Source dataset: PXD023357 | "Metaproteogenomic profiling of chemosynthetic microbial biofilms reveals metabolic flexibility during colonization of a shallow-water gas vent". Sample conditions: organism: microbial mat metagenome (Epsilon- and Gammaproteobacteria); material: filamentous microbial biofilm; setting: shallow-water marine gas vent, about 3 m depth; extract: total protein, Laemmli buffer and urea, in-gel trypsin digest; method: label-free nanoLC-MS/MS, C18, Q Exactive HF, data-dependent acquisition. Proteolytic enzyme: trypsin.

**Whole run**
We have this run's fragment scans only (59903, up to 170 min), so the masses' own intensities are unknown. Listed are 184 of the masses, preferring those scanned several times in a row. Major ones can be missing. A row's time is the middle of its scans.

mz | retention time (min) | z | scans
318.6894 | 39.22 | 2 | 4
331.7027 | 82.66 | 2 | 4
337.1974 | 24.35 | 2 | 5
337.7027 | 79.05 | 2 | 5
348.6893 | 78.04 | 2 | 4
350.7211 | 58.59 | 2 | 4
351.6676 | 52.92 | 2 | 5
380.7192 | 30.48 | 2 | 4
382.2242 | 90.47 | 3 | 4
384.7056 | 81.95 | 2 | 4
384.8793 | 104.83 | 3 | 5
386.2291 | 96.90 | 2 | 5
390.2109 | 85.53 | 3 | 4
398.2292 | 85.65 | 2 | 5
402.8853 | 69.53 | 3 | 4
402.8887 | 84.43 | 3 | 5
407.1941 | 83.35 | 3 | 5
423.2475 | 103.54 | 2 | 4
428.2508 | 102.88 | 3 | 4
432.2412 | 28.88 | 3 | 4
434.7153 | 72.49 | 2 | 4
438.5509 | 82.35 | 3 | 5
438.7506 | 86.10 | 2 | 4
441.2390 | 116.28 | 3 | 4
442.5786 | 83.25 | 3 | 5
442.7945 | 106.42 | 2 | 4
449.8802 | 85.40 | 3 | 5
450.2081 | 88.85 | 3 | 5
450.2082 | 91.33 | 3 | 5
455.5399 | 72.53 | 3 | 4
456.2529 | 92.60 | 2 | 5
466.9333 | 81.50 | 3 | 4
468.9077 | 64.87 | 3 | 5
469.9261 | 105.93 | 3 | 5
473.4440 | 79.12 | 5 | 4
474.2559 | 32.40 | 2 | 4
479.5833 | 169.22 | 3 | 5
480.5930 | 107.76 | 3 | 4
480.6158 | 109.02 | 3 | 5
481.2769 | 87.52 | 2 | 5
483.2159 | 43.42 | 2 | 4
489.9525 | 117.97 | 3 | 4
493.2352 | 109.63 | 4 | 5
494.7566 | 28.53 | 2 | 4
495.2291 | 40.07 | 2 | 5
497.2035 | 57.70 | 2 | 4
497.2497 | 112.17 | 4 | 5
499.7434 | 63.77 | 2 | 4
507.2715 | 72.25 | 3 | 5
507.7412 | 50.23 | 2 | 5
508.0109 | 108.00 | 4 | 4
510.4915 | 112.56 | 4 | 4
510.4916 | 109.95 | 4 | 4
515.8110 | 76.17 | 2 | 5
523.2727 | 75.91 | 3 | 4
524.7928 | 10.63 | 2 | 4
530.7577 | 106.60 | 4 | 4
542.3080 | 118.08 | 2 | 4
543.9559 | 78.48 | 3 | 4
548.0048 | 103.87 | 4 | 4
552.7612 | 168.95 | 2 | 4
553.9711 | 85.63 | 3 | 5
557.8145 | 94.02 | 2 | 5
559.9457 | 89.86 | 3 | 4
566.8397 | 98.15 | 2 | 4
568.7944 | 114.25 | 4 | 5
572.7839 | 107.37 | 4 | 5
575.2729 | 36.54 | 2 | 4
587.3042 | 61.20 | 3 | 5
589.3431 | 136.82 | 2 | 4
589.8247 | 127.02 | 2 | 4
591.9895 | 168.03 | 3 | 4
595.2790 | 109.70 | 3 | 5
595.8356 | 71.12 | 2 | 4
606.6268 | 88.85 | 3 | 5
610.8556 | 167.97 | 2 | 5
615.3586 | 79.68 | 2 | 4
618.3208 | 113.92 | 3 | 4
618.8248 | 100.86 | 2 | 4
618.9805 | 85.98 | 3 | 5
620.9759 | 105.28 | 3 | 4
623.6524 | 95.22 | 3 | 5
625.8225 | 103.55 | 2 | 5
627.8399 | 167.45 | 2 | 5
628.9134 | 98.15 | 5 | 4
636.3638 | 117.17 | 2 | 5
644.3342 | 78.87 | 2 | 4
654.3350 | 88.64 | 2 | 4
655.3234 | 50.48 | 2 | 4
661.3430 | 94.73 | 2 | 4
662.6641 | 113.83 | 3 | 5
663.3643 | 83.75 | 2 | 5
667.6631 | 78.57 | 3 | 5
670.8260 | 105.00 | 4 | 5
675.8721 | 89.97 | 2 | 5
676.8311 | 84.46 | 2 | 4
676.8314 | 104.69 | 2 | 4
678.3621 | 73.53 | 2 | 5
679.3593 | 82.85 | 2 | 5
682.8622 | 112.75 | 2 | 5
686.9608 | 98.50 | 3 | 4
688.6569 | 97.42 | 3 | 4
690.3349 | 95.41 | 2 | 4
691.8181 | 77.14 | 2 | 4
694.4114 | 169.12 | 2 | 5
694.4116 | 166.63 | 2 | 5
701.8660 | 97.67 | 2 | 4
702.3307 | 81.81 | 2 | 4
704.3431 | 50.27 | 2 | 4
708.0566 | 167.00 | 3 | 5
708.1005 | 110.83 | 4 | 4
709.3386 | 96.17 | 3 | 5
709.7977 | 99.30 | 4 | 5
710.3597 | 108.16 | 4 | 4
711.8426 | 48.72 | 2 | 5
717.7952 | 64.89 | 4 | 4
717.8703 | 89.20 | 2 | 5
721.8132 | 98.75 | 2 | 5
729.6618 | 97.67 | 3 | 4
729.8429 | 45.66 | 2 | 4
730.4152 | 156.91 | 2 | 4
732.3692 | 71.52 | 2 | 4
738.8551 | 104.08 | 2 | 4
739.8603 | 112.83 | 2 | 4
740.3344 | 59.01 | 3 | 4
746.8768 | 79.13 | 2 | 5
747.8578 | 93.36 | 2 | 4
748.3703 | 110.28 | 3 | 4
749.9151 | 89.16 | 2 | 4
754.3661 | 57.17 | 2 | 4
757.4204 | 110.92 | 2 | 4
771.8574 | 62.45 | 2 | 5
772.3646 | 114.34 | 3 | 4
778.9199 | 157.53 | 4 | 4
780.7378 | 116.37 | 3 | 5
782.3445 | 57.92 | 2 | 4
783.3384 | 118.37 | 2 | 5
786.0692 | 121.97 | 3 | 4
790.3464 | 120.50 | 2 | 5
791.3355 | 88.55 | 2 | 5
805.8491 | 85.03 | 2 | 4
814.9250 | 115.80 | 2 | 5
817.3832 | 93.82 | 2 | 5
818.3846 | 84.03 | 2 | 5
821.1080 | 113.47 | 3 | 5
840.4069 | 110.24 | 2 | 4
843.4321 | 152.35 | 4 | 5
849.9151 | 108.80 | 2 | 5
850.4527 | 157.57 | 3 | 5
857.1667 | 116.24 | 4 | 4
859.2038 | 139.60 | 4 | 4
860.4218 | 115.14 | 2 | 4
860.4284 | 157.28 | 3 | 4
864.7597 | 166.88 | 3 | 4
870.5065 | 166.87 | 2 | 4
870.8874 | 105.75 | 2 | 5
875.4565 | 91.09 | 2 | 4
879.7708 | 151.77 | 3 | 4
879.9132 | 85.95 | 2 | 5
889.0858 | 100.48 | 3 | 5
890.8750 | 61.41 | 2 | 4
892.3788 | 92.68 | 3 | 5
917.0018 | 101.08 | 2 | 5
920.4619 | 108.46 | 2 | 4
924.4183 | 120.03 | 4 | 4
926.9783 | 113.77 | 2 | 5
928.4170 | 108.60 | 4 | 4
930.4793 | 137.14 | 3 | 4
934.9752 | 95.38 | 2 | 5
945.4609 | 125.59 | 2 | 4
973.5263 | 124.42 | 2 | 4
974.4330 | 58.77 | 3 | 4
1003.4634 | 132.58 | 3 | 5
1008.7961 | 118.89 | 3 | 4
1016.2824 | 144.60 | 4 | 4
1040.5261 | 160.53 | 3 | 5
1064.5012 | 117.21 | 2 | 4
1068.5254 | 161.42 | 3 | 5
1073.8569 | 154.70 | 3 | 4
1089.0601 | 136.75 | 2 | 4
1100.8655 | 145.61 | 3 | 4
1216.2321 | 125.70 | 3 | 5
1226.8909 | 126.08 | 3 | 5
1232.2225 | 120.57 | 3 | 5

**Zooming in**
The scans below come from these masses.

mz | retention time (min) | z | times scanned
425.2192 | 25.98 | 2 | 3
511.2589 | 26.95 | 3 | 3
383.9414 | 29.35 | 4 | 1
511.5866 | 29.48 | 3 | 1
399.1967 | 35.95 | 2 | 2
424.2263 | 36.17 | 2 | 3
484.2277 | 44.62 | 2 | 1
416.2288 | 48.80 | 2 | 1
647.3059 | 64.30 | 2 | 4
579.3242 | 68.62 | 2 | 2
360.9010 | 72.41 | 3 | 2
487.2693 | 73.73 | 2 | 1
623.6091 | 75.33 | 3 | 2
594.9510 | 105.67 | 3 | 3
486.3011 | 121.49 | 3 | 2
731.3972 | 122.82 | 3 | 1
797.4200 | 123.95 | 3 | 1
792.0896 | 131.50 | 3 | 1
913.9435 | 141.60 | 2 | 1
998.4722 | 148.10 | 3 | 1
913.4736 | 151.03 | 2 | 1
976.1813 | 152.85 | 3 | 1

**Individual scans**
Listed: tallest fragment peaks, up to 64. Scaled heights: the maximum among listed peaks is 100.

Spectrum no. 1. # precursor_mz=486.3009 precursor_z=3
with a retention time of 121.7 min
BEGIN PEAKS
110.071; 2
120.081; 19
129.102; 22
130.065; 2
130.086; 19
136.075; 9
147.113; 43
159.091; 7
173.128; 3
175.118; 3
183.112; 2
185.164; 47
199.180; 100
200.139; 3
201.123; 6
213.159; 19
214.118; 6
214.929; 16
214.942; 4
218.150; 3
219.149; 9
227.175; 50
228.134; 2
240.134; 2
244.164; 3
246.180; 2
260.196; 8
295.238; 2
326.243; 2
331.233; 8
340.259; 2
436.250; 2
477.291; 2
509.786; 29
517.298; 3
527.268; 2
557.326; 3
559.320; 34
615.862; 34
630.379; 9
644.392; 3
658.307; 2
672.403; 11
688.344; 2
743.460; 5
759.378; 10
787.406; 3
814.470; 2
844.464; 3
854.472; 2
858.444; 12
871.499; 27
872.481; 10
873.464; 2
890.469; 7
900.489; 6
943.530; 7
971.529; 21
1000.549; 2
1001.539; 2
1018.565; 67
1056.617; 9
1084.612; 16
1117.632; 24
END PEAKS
ID: ILIVFGTRPEAIK - confident, 99%
Assignments: 120.081 imm F, 129.102 y1-H2O, 130.086 y1-NH3, 147.113 y1, 185.164 int IV-CO, 199.180 a2, 213.159 int IV, 227.175 b2, 260.196 y2, 326.243 int LIV, 331.233 y3, 340.259 b3, 436.250 y8 2+, 509.786 y9 2+, 557.326 y5, 559.320 y10 2+, 615.862 y11 2+, 672.403 y12 2+, 814.470 y7, 854.472 y8-NH3, 871.499 y8, 1000.549 y9-H2O, 1001.539 y9-NH3, 1018.565 y9, 1117.632 y10

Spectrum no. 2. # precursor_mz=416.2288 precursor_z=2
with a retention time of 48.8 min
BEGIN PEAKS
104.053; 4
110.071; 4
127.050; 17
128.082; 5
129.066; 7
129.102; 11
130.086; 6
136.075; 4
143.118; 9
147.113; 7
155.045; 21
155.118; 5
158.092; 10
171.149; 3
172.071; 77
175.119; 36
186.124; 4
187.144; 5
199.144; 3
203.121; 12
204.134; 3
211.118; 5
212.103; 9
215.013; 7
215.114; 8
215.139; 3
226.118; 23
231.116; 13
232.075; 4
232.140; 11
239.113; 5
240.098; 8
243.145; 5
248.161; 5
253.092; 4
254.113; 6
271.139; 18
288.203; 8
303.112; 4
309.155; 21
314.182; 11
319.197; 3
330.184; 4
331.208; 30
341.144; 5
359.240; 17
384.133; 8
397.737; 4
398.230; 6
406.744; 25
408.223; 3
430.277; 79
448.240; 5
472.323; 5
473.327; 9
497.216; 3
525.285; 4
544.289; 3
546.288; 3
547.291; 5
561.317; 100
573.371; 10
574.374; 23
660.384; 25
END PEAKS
ID: GNVMVVGR - confident, 99%
Assignments: 104.053 imm M, 155.045 b2-NH3, 158.092 y1-NH3, 171.149 int VV-CO, 172.071 b2, 175.119 y1, 199.144 int VV, 203.121 int VM-CO, 215.114 y2-NH3, 231.116 int VM, 232.140 y2, 243.145 a3, 254.113 b3-NH3, 271.139 b3, 314.182 y3-NH3, 330.184 int VMV, 331.208 y3, 430.277 y4, 544.289 y5-NH3, 561.317 y5, 660.384 y6

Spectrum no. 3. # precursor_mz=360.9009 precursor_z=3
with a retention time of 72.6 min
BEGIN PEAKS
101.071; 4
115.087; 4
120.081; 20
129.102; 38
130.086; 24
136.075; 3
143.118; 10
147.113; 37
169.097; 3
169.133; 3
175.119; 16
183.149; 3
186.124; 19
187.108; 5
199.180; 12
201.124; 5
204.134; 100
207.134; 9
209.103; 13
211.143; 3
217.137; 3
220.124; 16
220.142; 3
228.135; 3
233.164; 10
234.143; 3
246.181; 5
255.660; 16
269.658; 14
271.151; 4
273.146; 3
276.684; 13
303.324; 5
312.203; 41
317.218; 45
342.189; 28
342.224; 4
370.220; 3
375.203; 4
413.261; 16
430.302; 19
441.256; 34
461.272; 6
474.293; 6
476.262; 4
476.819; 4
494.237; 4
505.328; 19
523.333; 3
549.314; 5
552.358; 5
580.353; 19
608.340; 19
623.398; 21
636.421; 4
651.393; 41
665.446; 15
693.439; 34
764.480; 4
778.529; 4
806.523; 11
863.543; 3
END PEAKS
ID: AGGRVPLIIGK - confident, 99%
Assignments: 101.071 a2, 129.102 y1-H2O, 130.086 y1-NH3, 147.113 y1, 183.149 int PL-CO, 186.124 y2-H2O, 187.108 y2-NH3, 204.134 y2, 211.143 int PL, 269.658 b6 2+, 271.151 int GGR, 317.218 y3, 342.189 b4, 370.220 int GGRV, 413.261 a5, 430.302 y4, 441.256 b5, 476.819 y9 2+, 505.328 y10 2+, 623.398 a7, 651.393 b7, 764.480 b8

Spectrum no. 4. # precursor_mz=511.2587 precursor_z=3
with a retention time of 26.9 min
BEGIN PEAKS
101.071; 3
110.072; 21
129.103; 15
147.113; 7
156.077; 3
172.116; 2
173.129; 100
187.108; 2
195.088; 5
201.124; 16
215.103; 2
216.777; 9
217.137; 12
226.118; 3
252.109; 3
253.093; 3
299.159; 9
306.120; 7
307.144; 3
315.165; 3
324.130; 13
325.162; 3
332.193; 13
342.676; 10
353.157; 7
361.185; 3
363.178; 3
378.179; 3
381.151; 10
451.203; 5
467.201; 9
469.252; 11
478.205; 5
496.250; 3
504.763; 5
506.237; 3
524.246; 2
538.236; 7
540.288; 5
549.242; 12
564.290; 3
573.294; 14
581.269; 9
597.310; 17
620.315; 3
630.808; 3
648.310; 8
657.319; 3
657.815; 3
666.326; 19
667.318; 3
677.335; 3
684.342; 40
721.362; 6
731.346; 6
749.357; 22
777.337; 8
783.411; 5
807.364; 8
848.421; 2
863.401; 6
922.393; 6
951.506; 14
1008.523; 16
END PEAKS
ID: TVADHGPAVSGAHNAK - confident, 99%
Assignments: 110.072 imm H, 129.103 y1-H2O, 147.113 y1, 173.129 a2, 187.108 int VS, 195.088 int HG, 201.124 b2, 226.118 int GPA, 252.109 int HN, 253.093 int DH, 299.159 y6 2+, 315.165 y3-NH3, 324.130 int ADH, 332.193 y3, 342.676 y7 2+, 353.157 int SGAH, 363.178 int HGPA, 381.151 int ADHG, 469.252 y4, 496.250 y11-NH3 2+, 504.763 y11 2+, 506.237 b5-H2O, 524.246 b5, 540.288 y5, 564.290 y12-H2O 2+, 573.294 y12 2+, 581.269 b6, 597.310 y6, 630.808 y13 2+, 657.319 y14-H2O 2+, 657.815 b14 2+, 666.326 y14 2+, 667.318 y7-NH3, 684.342 y7, 721.362 a8, 731.346 b8-H2O, 749.357 b8, 783.411 y8, 848.421 b9, 951.506 y10, 1008.523 y11

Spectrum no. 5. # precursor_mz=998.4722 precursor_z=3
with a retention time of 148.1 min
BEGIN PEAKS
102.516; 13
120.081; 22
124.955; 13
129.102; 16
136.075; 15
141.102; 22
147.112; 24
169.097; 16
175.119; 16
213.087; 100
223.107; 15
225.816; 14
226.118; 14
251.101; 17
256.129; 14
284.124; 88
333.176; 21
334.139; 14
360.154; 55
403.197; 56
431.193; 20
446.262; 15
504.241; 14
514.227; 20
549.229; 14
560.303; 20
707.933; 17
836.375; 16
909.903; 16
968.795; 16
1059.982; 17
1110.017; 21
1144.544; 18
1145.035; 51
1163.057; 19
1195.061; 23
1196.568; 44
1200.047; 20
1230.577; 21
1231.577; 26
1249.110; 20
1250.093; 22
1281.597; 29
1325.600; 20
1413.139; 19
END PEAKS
ID: APDFTATAVLADGQ[Ammonia-loss]IVEDFNLM[Oxidation]DNLGEK - unlikely, 25%; APDFTATAVLADGQIVEDFN[Ammonia-loss]LM[Oxidation]DNLGEK - unlikely, 5%
The peaks do not settle the modification site.
Assignments (top candidate): 120.081 imm F, 129.102 y1-H2O, 141.102 a2, 147.112 y1, 169.097 b2, 256.129 a3, 284.124 b3, 333.176 y3, 360.154 int PDF, 403.197 a4, 431.193 b4, 446.262 y4, 514.227 b5-H2O, 560.303 y5, 1110.017 y20 2+, 1196.568 y10, 1230.577 b13, 1231.577 y23 2+, 1413.139 y26 2+

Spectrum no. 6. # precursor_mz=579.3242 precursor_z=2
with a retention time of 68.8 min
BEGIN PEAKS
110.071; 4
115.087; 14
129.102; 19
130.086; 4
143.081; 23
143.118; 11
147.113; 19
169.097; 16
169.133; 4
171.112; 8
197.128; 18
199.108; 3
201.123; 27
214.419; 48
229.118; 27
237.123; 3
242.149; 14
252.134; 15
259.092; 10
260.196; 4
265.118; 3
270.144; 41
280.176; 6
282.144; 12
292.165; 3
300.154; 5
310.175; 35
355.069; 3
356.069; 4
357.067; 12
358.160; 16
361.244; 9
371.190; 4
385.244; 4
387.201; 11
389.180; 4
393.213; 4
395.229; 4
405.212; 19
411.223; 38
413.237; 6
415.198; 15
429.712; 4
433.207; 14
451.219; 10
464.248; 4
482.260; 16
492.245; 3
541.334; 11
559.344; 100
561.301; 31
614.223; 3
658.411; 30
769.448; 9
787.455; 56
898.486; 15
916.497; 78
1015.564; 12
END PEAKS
ID: AAVEEVPTTLK - confident, 99%
Assignments: 115.087 a2, 129.102 y1-H2O, 130.086 y1-NH3, 143.081 b2, 143.118 int AV-CO, 147.113 y1, 169.133 int VP-CO, 171.112 int AV, 197.128 int VP, 199.108 int PT, 201.123 int VE-CO, 229.118 int VE, 242.149 b3, 259.092 int EE, 260.196 y2, 280.176 y5 2+, 282.144 int AVE-H2O, 300.154 int AVE, 358.160 int VEE, 361.244 y3, 371.190 b4, 413.237 int PTTL, 541.334 y5-H2O, 559.344 y5, 658.411 y6, 769.448 y7-H2O, 787.455 y7, 898.486 y8-H2O, 916.497 y8, 1015.564 y9

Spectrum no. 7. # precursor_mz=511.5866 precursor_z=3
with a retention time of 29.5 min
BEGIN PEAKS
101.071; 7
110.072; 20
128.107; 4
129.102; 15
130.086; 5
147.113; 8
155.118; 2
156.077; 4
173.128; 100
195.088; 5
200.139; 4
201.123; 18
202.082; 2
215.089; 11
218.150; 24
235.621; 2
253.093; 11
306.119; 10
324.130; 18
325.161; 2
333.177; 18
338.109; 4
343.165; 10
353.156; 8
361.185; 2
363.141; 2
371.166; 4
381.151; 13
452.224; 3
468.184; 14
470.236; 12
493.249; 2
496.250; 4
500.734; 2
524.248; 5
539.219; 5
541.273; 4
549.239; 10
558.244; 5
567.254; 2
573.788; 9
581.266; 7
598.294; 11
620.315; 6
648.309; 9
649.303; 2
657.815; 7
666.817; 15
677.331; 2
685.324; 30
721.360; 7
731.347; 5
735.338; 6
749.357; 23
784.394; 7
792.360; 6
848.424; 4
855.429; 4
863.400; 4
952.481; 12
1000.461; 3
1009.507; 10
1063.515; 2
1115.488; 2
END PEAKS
Against scan 4, the neutral mass is about 0.98 Da heavier. Shared peaks include scan 4's b2, b5, b6, b8, b9 and y1. Moved by the same mass: that scan's y3 to 333.177, y4 to 470.236, y5 to 541.273, y6 to 598.294, y7 to 685.324.
ID: TVADHGPAVSGAHN[Deamidated]AK - confident, 99%
Assignments: 110.072 imm H, 129.102 y1-H2O, 130.086 y1-NH3, 147.113 y1, 173.128 a2, 195.088 int HG, 200.139 y2-H2O, 201.123 b2, 218.150 y2, 235.621 y4 2+, 253.093 int DH, 324.130 int ADH, 333.177 y3, 343.165 y7 2+, 353.156 int SGAH, 381.151 int ADHG, 452.224 y4-H2O, 470.236 y4, 496.250 y11-H2O 2+, 524.248 b5, 541.273 y5, 573.788 y12 2+, 581.266 b6, 598.294 y6, 649.303 b14-H2O 2+, 657.815 y14-H2O 2+, 666.817 y14 2+, 685.324 y7, 721.360 a8, 731.347 b8-H2O, 749.357 b8, 784.394 y8, 848.424 b9, 855.429 y9, 952.481 y10, 1009.507 y11, 1063.515 b12

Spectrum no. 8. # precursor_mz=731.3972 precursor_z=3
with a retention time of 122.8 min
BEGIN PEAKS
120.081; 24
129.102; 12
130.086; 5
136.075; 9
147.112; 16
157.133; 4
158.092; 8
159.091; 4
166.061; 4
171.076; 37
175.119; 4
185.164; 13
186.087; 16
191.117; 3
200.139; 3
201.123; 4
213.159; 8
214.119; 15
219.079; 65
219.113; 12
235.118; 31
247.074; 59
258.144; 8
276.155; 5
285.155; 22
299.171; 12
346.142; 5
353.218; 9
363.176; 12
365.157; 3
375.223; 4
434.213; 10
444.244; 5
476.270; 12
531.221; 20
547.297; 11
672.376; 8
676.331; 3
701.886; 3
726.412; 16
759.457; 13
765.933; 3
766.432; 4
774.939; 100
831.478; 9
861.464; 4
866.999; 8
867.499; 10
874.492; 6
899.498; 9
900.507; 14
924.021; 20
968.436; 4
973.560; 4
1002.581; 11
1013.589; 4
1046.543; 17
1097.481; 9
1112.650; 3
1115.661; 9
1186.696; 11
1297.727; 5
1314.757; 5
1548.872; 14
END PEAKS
ID: DMVNAIPHQAIKDGLLTVEK - confident, 99%
Assignments: 129.102 y1-H2O, 130.086 y1-NH3, 147.112 y1, 158.092 int NA-CO, 186.087 int NA, 201.123 int TV, 214.119 int VN, 219.079 a2, 235.118 int PH, 247.074 b2, 258.144 y2-H2O, 276.155 y2, 285.155 int VNA, 299.171 int NAI, 346.142 b3, 363.176 int PHQ, 375.223 y3, 434.213 int PHQA, 476.270 y4, 531.221 b5, 547.297 int PHQAI, 726.412 y13 2+, 759.457 y7, 765.933 y14-H2O 2+, 766.432 y14-NH3 2+, 774.939 y14 2+, 831.478 y15 2+, 866.999 y16 2+, 867.499 y16 2+ iso1, 874.492 y8, 924.021 y17 2+, 973.560 y18 2+, 1002.581 y9, 1115.661 y10, 1186.696 y11, 1297.727 y12-NH3, 1314.757 y12, 1548.872 y14

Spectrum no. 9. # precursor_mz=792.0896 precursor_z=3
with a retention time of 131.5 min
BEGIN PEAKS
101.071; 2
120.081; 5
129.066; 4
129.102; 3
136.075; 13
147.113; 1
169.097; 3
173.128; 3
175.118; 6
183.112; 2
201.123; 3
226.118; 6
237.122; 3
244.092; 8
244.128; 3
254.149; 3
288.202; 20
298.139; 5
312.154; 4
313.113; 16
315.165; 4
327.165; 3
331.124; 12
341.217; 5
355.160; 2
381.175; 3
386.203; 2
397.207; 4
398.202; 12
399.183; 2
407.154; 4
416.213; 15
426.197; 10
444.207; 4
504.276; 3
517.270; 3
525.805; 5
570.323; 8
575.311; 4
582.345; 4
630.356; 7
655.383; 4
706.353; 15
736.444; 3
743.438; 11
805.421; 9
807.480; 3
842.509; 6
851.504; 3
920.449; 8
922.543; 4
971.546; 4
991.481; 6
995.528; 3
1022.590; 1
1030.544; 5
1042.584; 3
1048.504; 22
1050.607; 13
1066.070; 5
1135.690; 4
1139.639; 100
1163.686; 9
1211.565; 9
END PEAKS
ID: GSVAAIRPVAQLYGADVMATDLR - confident, 99%
Assignments: 101.071 imm Q, 136.075 imm Y, 175.118 y1, 226.118 b3-H2O, 244.128 b3, 288.202 y2, 315.165 b4, 386.203 b5, 407.154 int YGAD, 504.276 y4, 525.805 b11 2+, 575.311 y5, 582.345 b12 2+, 655.383 b7, 706.353 y6, 805.421 y7, 851.504 b9, 920.449 y8, 922.543 b10, 991.481 y9, 1030.544 y19 2+, 1048.504 y10, 1050.607 b11, 1066.070 y20 2+, 1135.690 a12, 1163.686 b12, 1211.565 y11
Probably co-isolated: AGDSIPAEVILEVNR (2+, m/z 791.93): 129.066 b2, 244.092 b3, 331.124 b4, 444.207 b5, 517.270 y4, 630.356 y5, 743.438 y6, 842.509 y7, 971.546 y8, 1042.584 y9, 1139.639 y10

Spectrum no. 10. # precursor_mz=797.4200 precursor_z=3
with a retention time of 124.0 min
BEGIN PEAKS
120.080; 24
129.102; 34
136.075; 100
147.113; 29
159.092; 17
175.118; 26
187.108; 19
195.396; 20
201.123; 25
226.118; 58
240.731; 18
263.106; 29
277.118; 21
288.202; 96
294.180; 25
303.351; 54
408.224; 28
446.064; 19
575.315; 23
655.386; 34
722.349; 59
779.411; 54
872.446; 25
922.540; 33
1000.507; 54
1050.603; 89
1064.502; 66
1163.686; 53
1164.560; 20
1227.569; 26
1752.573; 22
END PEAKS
Relative to scan 9, the neutral mass is about 15.99 Da heavier. The peaks in common include that scan's b7, b10, b11, b12, y1, y2 and y5. Moved by the same mass: scan 9's y6 to 722.349, y10 to 1064.502, y11 to 1227.569.
ID: GSVAAIRPVAQLYGADVM[Oxidation]ATDLR - probable, 90%
Assignments: 136.075 imm Y, 175.118 y1, 187.108 int SV, 226.118 b3-H2O, 288.202 y2, 575.315 y5, 655.386 b7, 722.349 y6, 872.446 y8-CH4SO, 922.540 b10, 1000.507 y10-CH4SO, 1050.603 b11, 1064.502 y10, 1163.686 b12, 1227.569 y11

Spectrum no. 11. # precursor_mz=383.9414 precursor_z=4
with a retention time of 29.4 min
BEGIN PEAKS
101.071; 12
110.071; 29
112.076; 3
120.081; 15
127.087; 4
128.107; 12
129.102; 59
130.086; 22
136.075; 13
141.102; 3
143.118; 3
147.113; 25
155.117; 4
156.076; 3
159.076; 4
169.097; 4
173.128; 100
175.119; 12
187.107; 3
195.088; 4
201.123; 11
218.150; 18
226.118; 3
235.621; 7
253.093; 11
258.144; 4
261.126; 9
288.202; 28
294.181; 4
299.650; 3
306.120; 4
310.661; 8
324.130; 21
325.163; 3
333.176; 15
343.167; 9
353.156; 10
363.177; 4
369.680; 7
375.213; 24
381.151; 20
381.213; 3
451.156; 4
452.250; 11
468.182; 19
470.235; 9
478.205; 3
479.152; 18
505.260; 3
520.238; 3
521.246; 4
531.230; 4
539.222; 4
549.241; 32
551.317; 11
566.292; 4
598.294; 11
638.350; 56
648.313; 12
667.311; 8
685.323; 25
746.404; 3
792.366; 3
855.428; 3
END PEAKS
The same neutral mass as scan 7, in a different charge state and at about the same time. Shared peaks include scan 7's y2, y3, y4, y4 2+, y6, y7, y7 2+ and y9.
ID: TVADHGPAVSGAHN[Deamidated]AK - confident, 99%
Assignments: 110.071 imm H, 129.102 y1-H2O, 130.086 y1-NH3, 147.113 y1, 173.128 a2, 201.123 b2, 218.150 y2, 226.118 int GPA, 235.621 y4 2+, 258.144 int AVS, 299.650 y6 2+, 324.130 int ADH, 333.176 y3, 343.167 y7 2+, 353.156 int SGAH, 363.177 int HGPA, 381.151 int ADHG, 470.235 y4, 505.260 y11 2+, 598.294 y6, 667.311 y7-H2O, 685.323 y7, 855.428 y9

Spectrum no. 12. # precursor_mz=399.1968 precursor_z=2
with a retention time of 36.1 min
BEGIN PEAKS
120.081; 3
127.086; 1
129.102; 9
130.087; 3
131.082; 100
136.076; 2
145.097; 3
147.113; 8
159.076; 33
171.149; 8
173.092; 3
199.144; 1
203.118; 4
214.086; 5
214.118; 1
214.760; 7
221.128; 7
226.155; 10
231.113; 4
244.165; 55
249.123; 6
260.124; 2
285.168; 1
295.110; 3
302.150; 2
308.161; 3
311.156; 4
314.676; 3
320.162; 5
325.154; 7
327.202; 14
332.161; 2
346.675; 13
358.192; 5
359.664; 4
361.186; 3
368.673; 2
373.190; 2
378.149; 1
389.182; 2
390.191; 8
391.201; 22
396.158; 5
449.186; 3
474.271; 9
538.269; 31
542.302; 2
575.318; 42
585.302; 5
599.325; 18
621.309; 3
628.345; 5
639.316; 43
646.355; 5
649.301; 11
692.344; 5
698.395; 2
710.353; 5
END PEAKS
ID: SATFM[Oxidation]PK - confident, 99%
Assignments: 120.081 imm F, 129.102 y1-H2O, 130.087 y1-NH3, 131.082 a2, 145.097 int AT-CO, 147.113 y1, 159.076 b2, 173.092 int AT, 221.128 int TF-CO, 226.155 y2-H2O, 231.113 int TF-H2O, 244.165 y2, 249.123 int TF, 260.124 b3, 295.110 int FM[Oxidation], 311.156 y5-H2O 2+, 320.162 y5 2+, 327.202 y3-CH4SO, 346.675 y6-H2O 2+, 373.190 y3-H2O, 378.149 int TFM[Oxidation]-H2O, 389.182 b4-H2O, 390.191 precursor-H2O 2+, 391.201 y3, 396.158 int TFM[Oxidation], 474.271 y4-CH4SO, 538.269 y4, 575.318 y5-CH4SO, 621.309 y5-H2O, 639.316 y5, 646.355 y6-CH4SO, 692.344 y6-H2O, 710.353 y6

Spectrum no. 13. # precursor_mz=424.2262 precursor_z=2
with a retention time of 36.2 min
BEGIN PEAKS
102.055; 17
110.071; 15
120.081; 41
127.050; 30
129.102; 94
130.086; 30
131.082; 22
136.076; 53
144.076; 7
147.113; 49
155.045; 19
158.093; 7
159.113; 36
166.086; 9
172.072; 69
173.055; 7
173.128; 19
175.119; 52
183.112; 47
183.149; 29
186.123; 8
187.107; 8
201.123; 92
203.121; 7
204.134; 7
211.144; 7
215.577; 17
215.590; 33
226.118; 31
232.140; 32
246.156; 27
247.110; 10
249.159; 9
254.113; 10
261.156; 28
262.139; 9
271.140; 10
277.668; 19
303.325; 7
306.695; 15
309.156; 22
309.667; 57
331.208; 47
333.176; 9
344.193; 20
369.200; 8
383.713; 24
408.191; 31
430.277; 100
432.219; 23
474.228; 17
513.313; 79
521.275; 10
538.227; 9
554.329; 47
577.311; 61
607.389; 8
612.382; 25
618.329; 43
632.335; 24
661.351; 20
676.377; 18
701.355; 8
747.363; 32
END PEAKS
Relative to scan 2, the neutral mass is about 15.99 Da heavier. Shared peaks include scan 2's b2, b3, y1, y2, y3 and y4. Moved by the same mass: that scan's y5 to 577.311, y6 to 676.377.
ID: GNVM[Oxidation]VVGR - confident, 99%
Assignments: 144.076 a2, 155.045 b2-NH3, 158.093 y1-NH3, 172.072 b2, 175.119 y1, 232.140 y2, 254.113 b3-NH3, 271.140 b3, 331.208 y3, 430.277 y4, 513.313 y5-CH4SO, 577.311 y5, 612.382 y6-CH4SO, 676.377 y6

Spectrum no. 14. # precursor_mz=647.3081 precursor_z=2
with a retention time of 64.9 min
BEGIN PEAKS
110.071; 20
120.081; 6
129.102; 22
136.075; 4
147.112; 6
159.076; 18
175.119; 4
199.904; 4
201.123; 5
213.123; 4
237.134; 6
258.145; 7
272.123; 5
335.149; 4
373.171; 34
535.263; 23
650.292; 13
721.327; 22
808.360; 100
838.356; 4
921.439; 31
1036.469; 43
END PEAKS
ID: TGVDISADTVC[Carbamidomethyl]R - confident, 99%
Assignments: 159.076 b2, 175.119 y1, 201.123 int IS, 258.145 b3, 272.123 int GVD, 335.149 y2, 373.171 b4, 535.263 y4, 650.292 y5, 721.327 y6, 808.360 y7, 921.439 y8, 1036.469 y9

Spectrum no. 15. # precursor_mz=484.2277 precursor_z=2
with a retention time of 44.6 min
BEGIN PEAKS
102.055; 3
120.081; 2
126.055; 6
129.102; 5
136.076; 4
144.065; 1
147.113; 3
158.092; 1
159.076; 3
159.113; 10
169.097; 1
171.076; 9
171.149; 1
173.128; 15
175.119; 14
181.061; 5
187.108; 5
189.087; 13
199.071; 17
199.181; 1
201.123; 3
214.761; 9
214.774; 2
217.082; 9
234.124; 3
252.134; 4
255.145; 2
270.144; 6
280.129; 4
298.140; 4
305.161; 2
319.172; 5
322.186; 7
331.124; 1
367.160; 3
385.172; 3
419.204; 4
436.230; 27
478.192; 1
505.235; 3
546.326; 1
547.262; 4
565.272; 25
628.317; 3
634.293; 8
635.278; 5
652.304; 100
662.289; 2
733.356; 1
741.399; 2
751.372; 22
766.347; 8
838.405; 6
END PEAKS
ID: ESVSENFR - confident, 99%
Assignments: 102.055 a1, 120.081 imm F, 158.092 y1-NH3, 159.113 int SV-CO, 169.097 int SV-H2O, 175.119 y1, 187.108 int SV, 189.087 a2, 199.071 b2-H2O, 217.082 b2, 298.140 b3-H2O, 305.161 y2-NH3, 322.186 y2, 331.124 int SEN, 385.172 b4-H2O, 419.204 y3-NH3, 436.230 y3, 478.192 int SENF, 547.262 y4-H2O, 565.272 y4, 634.293 y5-H2O, 635.278 y5-NH3, 652.304 y5, 733.356 y6-H2O, 751.372 y6, 838.405 y7

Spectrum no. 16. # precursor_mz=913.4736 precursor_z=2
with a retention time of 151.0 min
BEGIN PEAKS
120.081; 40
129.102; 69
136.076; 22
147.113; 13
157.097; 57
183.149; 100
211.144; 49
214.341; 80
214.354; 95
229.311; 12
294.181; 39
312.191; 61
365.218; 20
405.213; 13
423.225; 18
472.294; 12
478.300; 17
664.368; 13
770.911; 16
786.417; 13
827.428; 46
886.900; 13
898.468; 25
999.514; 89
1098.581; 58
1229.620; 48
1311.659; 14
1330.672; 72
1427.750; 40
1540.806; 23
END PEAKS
ID: GVEPITMVTAYDALFAK - confident, 98%
Assignments: 120.081 imm F, 129.102 a2, 136.076 imm Y, 147.113 y1, 157.097 b2, 183.149 int PI-CO, 211.144 int PI, 294.181 int PIT-H2O, 312.191 int PIT, 365.218 y3, 478.300 y4, 664.368 y6, 770.911 y14 2+, 827.428 b8, 898.468 y8, 999.514 b10, 1098.581 y10, 1229.620 y11, 1330.672 y12, 1540.806 y14

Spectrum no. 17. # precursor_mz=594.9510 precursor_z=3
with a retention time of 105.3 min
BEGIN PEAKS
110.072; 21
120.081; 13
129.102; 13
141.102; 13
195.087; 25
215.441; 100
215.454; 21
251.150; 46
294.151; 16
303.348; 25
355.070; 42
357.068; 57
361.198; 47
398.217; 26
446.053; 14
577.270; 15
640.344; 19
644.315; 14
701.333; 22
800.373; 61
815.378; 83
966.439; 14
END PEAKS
ID: IHFLEC[Carbamidomethyl]PANGGPEWR - confident, 99%
Assignments: 110.072 imm H, 120.081 imm F, 251.150 b2, 294.151 y4 2+, 361.198 y2, 398.217 b3, 640.344 b5, 644.315 y5, 701.333 y6, 800.373 b6, 815.378 y7, 966.439 y9-NH3

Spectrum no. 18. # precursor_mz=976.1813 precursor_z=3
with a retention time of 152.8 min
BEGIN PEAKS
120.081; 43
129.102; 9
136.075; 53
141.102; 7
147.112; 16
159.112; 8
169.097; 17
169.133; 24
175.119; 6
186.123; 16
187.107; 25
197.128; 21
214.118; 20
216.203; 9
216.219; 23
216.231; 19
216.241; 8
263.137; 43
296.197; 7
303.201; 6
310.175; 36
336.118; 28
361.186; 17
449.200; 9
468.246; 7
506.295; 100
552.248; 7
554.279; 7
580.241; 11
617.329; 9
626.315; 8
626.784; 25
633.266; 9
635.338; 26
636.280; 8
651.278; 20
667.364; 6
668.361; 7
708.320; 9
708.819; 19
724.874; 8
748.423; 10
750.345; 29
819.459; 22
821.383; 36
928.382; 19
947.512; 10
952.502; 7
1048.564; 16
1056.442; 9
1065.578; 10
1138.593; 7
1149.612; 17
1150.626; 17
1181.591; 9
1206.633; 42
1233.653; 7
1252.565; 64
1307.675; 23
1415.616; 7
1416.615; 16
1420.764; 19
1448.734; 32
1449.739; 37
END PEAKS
ID: N[Deamidated]GYLMAVAPTSSISILTGTTQAIEPVYK - probable, 90%
Assignments: 129.102 y1-H2O, 136.075 imm Y, 141.102 int AP-CO, 147.112 y1, 169.097 int AP, 169.133 int PV-CO, 197.128 int PV, 263.137 int VY, 310.175 y2, 336.118 b3, 449.200 b4, 506.295 y4, 552.248 a5, 580.241 b5, 617.329 y5-H2O, 633.266 b6-H2O, 635.338 y5, 651.278 b6, 748.423 y6, 750.345 b7, 819.459 y7, 821.383 b8, 947.512 y8, 1048.564 y9, 1149.612 y10, 1206.633 y11, 1307.675 y12, 1420.764 y13

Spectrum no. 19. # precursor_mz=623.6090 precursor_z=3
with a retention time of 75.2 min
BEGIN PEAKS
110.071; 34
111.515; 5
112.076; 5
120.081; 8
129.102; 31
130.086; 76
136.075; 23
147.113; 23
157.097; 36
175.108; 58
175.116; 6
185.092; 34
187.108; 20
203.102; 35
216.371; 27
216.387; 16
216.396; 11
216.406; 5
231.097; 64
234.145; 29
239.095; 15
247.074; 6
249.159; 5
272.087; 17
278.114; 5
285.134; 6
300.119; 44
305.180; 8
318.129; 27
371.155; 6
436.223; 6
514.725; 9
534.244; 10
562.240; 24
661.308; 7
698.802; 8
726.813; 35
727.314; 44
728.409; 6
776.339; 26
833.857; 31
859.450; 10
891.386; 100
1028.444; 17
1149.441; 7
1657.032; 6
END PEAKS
ID: AQDVGGYFHPNDEM[Oxidation]AAK picked at isotope +3 - likely, 70%; AQ[Deamidated]DVGGYFHPNDEM[Oxidation]AAK picked at isotope +2 - unlikely, 20%
A deamidated peptide is hard to tell from a heavier isotope of the unmodified one.
Assignments (top candidate): 110.071 imm H, 120.081 imm F, 129.102 y1-H2O, 130.086 y1-NH3, 136.075 imm Y, 147.113 y1, 278.114 int GGY, 436.223 y4, 514.725 y9 2+, 726.813 y13 2+, 727.314 y13 2+ iso1, 776.339 y14 2+, 833.857 y15 2+, 891.386 y8, 1028.444 y9

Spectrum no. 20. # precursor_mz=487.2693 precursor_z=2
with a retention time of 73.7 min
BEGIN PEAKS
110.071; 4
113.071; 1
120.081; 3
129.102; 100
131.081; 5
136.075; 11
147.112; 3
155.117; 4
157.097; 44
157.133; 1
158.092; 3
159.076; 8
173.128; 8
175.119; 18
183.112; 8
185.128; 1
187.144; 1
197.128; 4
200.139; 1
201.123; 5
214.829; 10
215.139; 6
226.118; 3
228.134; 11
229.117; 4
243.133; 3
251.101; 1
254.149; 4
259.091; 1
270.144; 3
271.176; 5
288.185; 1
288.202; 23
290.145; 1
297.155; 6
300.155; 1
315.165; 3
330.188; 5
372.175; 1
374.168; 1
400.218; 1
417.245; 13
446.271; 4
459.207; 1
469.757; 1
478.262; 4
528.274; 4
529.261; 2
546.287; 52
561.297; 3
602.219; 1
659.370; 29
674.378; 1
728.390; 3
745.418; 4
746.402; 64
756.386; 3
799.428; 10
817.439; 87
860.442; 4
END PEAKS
ID: GVASIEELR - confident, 99%
Assignments: 129.102 a2, 131.081 int AS-CO, 157.097 b2, 158.092 y1-NH3, 159.076 int AS, 173.128 int SI-CO, 175.119 y1, 183.112 int SI-H2O, 200.139 a3, 201.123 int SI, 215.139 int IE-CO, 228.134 b3, 243.133 int IE, 259.091 int EE, 271.176 y2-NH3, 288.202 y2, 297.155 b4-H2O, 315.165 b4, 330.188 y5 2+, 372.175 int IEE, 400.218 y3-NH3, 417.245 y3, 459.207 int SIEE, 478.262 precursor-H2O 2+, 528.274 y4-H2O, 529.261 y4-NH3, 546.287 y4, 659.370 y5, 728.390 y6-H2O, 746.402 y6, 817.439 y7

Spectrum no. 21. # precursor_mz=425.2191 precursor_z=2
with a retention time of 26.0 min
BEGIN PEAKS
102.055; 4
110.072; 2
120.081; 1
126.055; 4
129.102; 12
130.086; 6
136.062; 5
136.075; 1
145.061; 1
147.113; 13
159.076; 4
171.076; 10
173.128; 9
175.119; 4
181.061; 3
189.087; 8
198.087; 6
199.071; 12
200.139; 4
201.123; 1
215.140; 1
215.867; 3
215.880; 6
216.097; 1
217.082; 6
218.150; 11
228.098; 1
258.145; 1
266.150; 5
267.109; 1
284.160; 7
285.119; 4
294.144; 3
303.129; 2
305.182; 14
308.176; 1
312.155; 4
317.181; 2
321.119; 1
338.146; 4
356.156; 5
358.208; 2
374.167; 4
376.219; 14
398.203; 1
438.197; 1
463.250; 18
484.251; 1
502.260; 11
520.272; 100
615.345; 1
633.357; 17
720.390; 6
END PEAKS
ID: ESIGSASAK - confident, 99%
Assignments: 102.055 a1, 129.102 y1-H2O, 130.086 y1-NH3, 145.061 int GS, 147.113 y1, 159.076 int SA, 189.087 a2, 198.087 int GSA-H2O, 199.071 b2-H2O, 200.139 y2-H2O, 201.123 y2-NH3, 216.097 int GSA, 217.082 b2, 218.150 y2, 258.145 int SIG, 303.129 int GSAS, 305.182 y3, 308.176 y7-H2O 2+, 312.155 b3-H2O, 317.181 y7 2+, 358.208 y4-H2O, 376.219 y4, 463.250 y5, 502.260 y6-H2O, 520.272 y6, 615.345 y7-H2O, 633.357 y7, 720.390 y8

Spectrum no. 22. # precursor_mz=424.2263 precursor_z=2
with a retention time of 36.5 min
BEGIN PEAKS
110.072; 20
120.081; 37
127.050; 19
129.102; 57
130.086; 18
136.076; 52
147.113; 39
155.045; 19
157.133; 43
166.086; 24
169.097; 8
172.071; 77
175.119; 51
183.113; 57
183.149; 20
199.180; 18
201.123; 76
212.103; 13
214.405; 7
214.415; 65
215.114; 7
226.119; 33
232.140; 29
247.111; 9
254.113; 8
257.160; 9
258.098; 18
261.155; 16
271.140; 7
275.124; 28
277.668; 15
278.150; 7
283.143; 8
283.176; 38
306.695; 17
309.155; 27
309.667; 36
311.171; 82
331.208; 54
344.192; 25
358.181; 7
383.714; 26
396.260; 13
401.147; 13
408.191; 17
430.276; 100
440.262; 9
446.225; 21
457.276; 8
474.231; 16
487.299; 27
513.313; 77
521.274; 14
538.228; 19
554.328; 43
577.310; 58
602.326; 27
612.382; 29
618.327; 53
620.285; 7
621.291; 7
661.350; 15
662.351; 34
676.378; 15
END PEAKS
The same precursor as scan 13 and at about the same time. Recurring here: scan 13's b2, b3, y1, y2, y3, y4, y5 and y6.
ID: GNVM[Oxidation]VVGR - confident, 99%
Assignments: 155.045 b2-NH3, 172.071 b2, 175.119 y1, 215.114 y2-NH3, 232.140 y2, 254.113 b3-NH3, 271.140 b3, 331.208 y3, 401.147 b4-NH3, 430.276 y4, 513.313 y5-CH4SO, 577.310 y5, 612.382 y6-CH4SO, 676.378 y6

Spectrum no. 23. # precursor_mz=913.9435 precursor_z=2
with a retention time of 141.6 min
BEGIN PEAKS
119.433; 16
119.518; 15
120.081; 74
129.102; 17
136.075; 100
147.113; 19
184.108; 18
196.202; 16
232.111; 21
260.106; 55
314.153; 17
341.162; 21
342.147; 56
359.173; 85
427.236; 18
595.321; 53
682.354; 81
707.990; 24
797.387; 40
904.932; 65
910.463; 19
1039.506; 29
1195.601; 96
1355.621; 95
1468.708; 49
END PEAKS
ID: QMVLC[Carbamidomethyl]GVEIDSPFGFK - confident, 99%
Assignments: 120.081 imm F, 129.102 y1-H2O, 147.113 y1, 232.111 a2, 260.106 b2, 341.162 b3-H2O, 342.147 b3-NH3, 359.173 b3, 595.321 y5, 682.354 y6, 797.387 y7, 904.932 precursor-H2O 2+, 910.463 y8, 1039.506 y9, 1195.601 y11, 1355.621 y12, 1468.708 y13

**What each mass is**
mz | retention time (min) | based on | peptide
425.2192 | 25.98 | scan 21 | ESIGSASAK
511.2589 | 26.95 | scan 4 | TVADHGPAVSGAHNAK
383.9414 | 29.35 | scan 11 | TVADHGPAVSGAHN[Deamidated]AK
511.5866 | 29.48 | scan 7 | TVADHGPAVSGAHN[Deamidated]AK
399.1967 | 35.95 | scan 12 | SATFM[Oxidation]PK
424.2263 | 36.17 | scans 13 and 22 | GNVM[Oxidation]VVGR
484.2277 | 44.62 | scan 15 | ESVSENFR
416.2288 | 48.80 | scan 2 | GNVMVVGR
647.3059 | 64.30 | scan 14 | TGVDISADTVC[Carbamidomethyl]R
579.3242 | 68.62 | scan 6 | AAVEEVPTTLK
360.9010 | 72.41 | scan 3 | AGGRVPLIIGK
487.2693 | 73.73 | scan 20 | GVASIEELR
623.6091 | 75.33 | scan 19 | AQDVGGYFHPNDEM[Oxidation]AAK picked at isotope +3 (uncertain)
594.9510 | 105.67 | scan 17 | IHFLEC[Carbamidomethyl]PANGGPEWR
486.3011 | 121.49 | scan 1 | ILIVFGTRPEAIK
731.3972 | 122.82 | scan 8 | DMVNAIPHQAIKDGLLTVEK
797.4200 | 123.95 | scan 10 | GSVAAIRPVAQLYGADVM[Oxidation]ATDLR
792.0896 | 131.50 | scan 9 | GSVAAIRPVAQLYGADVMATDLR
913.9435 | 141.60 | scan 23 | QMVLC[Carbamidomethyl]GVEIDSPFGFK
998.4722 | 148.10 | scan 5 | APDFTATAVLADGQ[Ammonia-loss]IVEDFNLM[Oxidation]DNLGEK (only a guess)
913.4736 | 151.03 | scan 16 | GVEPITMVTAYDALFAK
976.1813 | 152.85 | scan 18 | N[Deamidated]GYLMAVAPTSSISILTGTTQAIEPVYK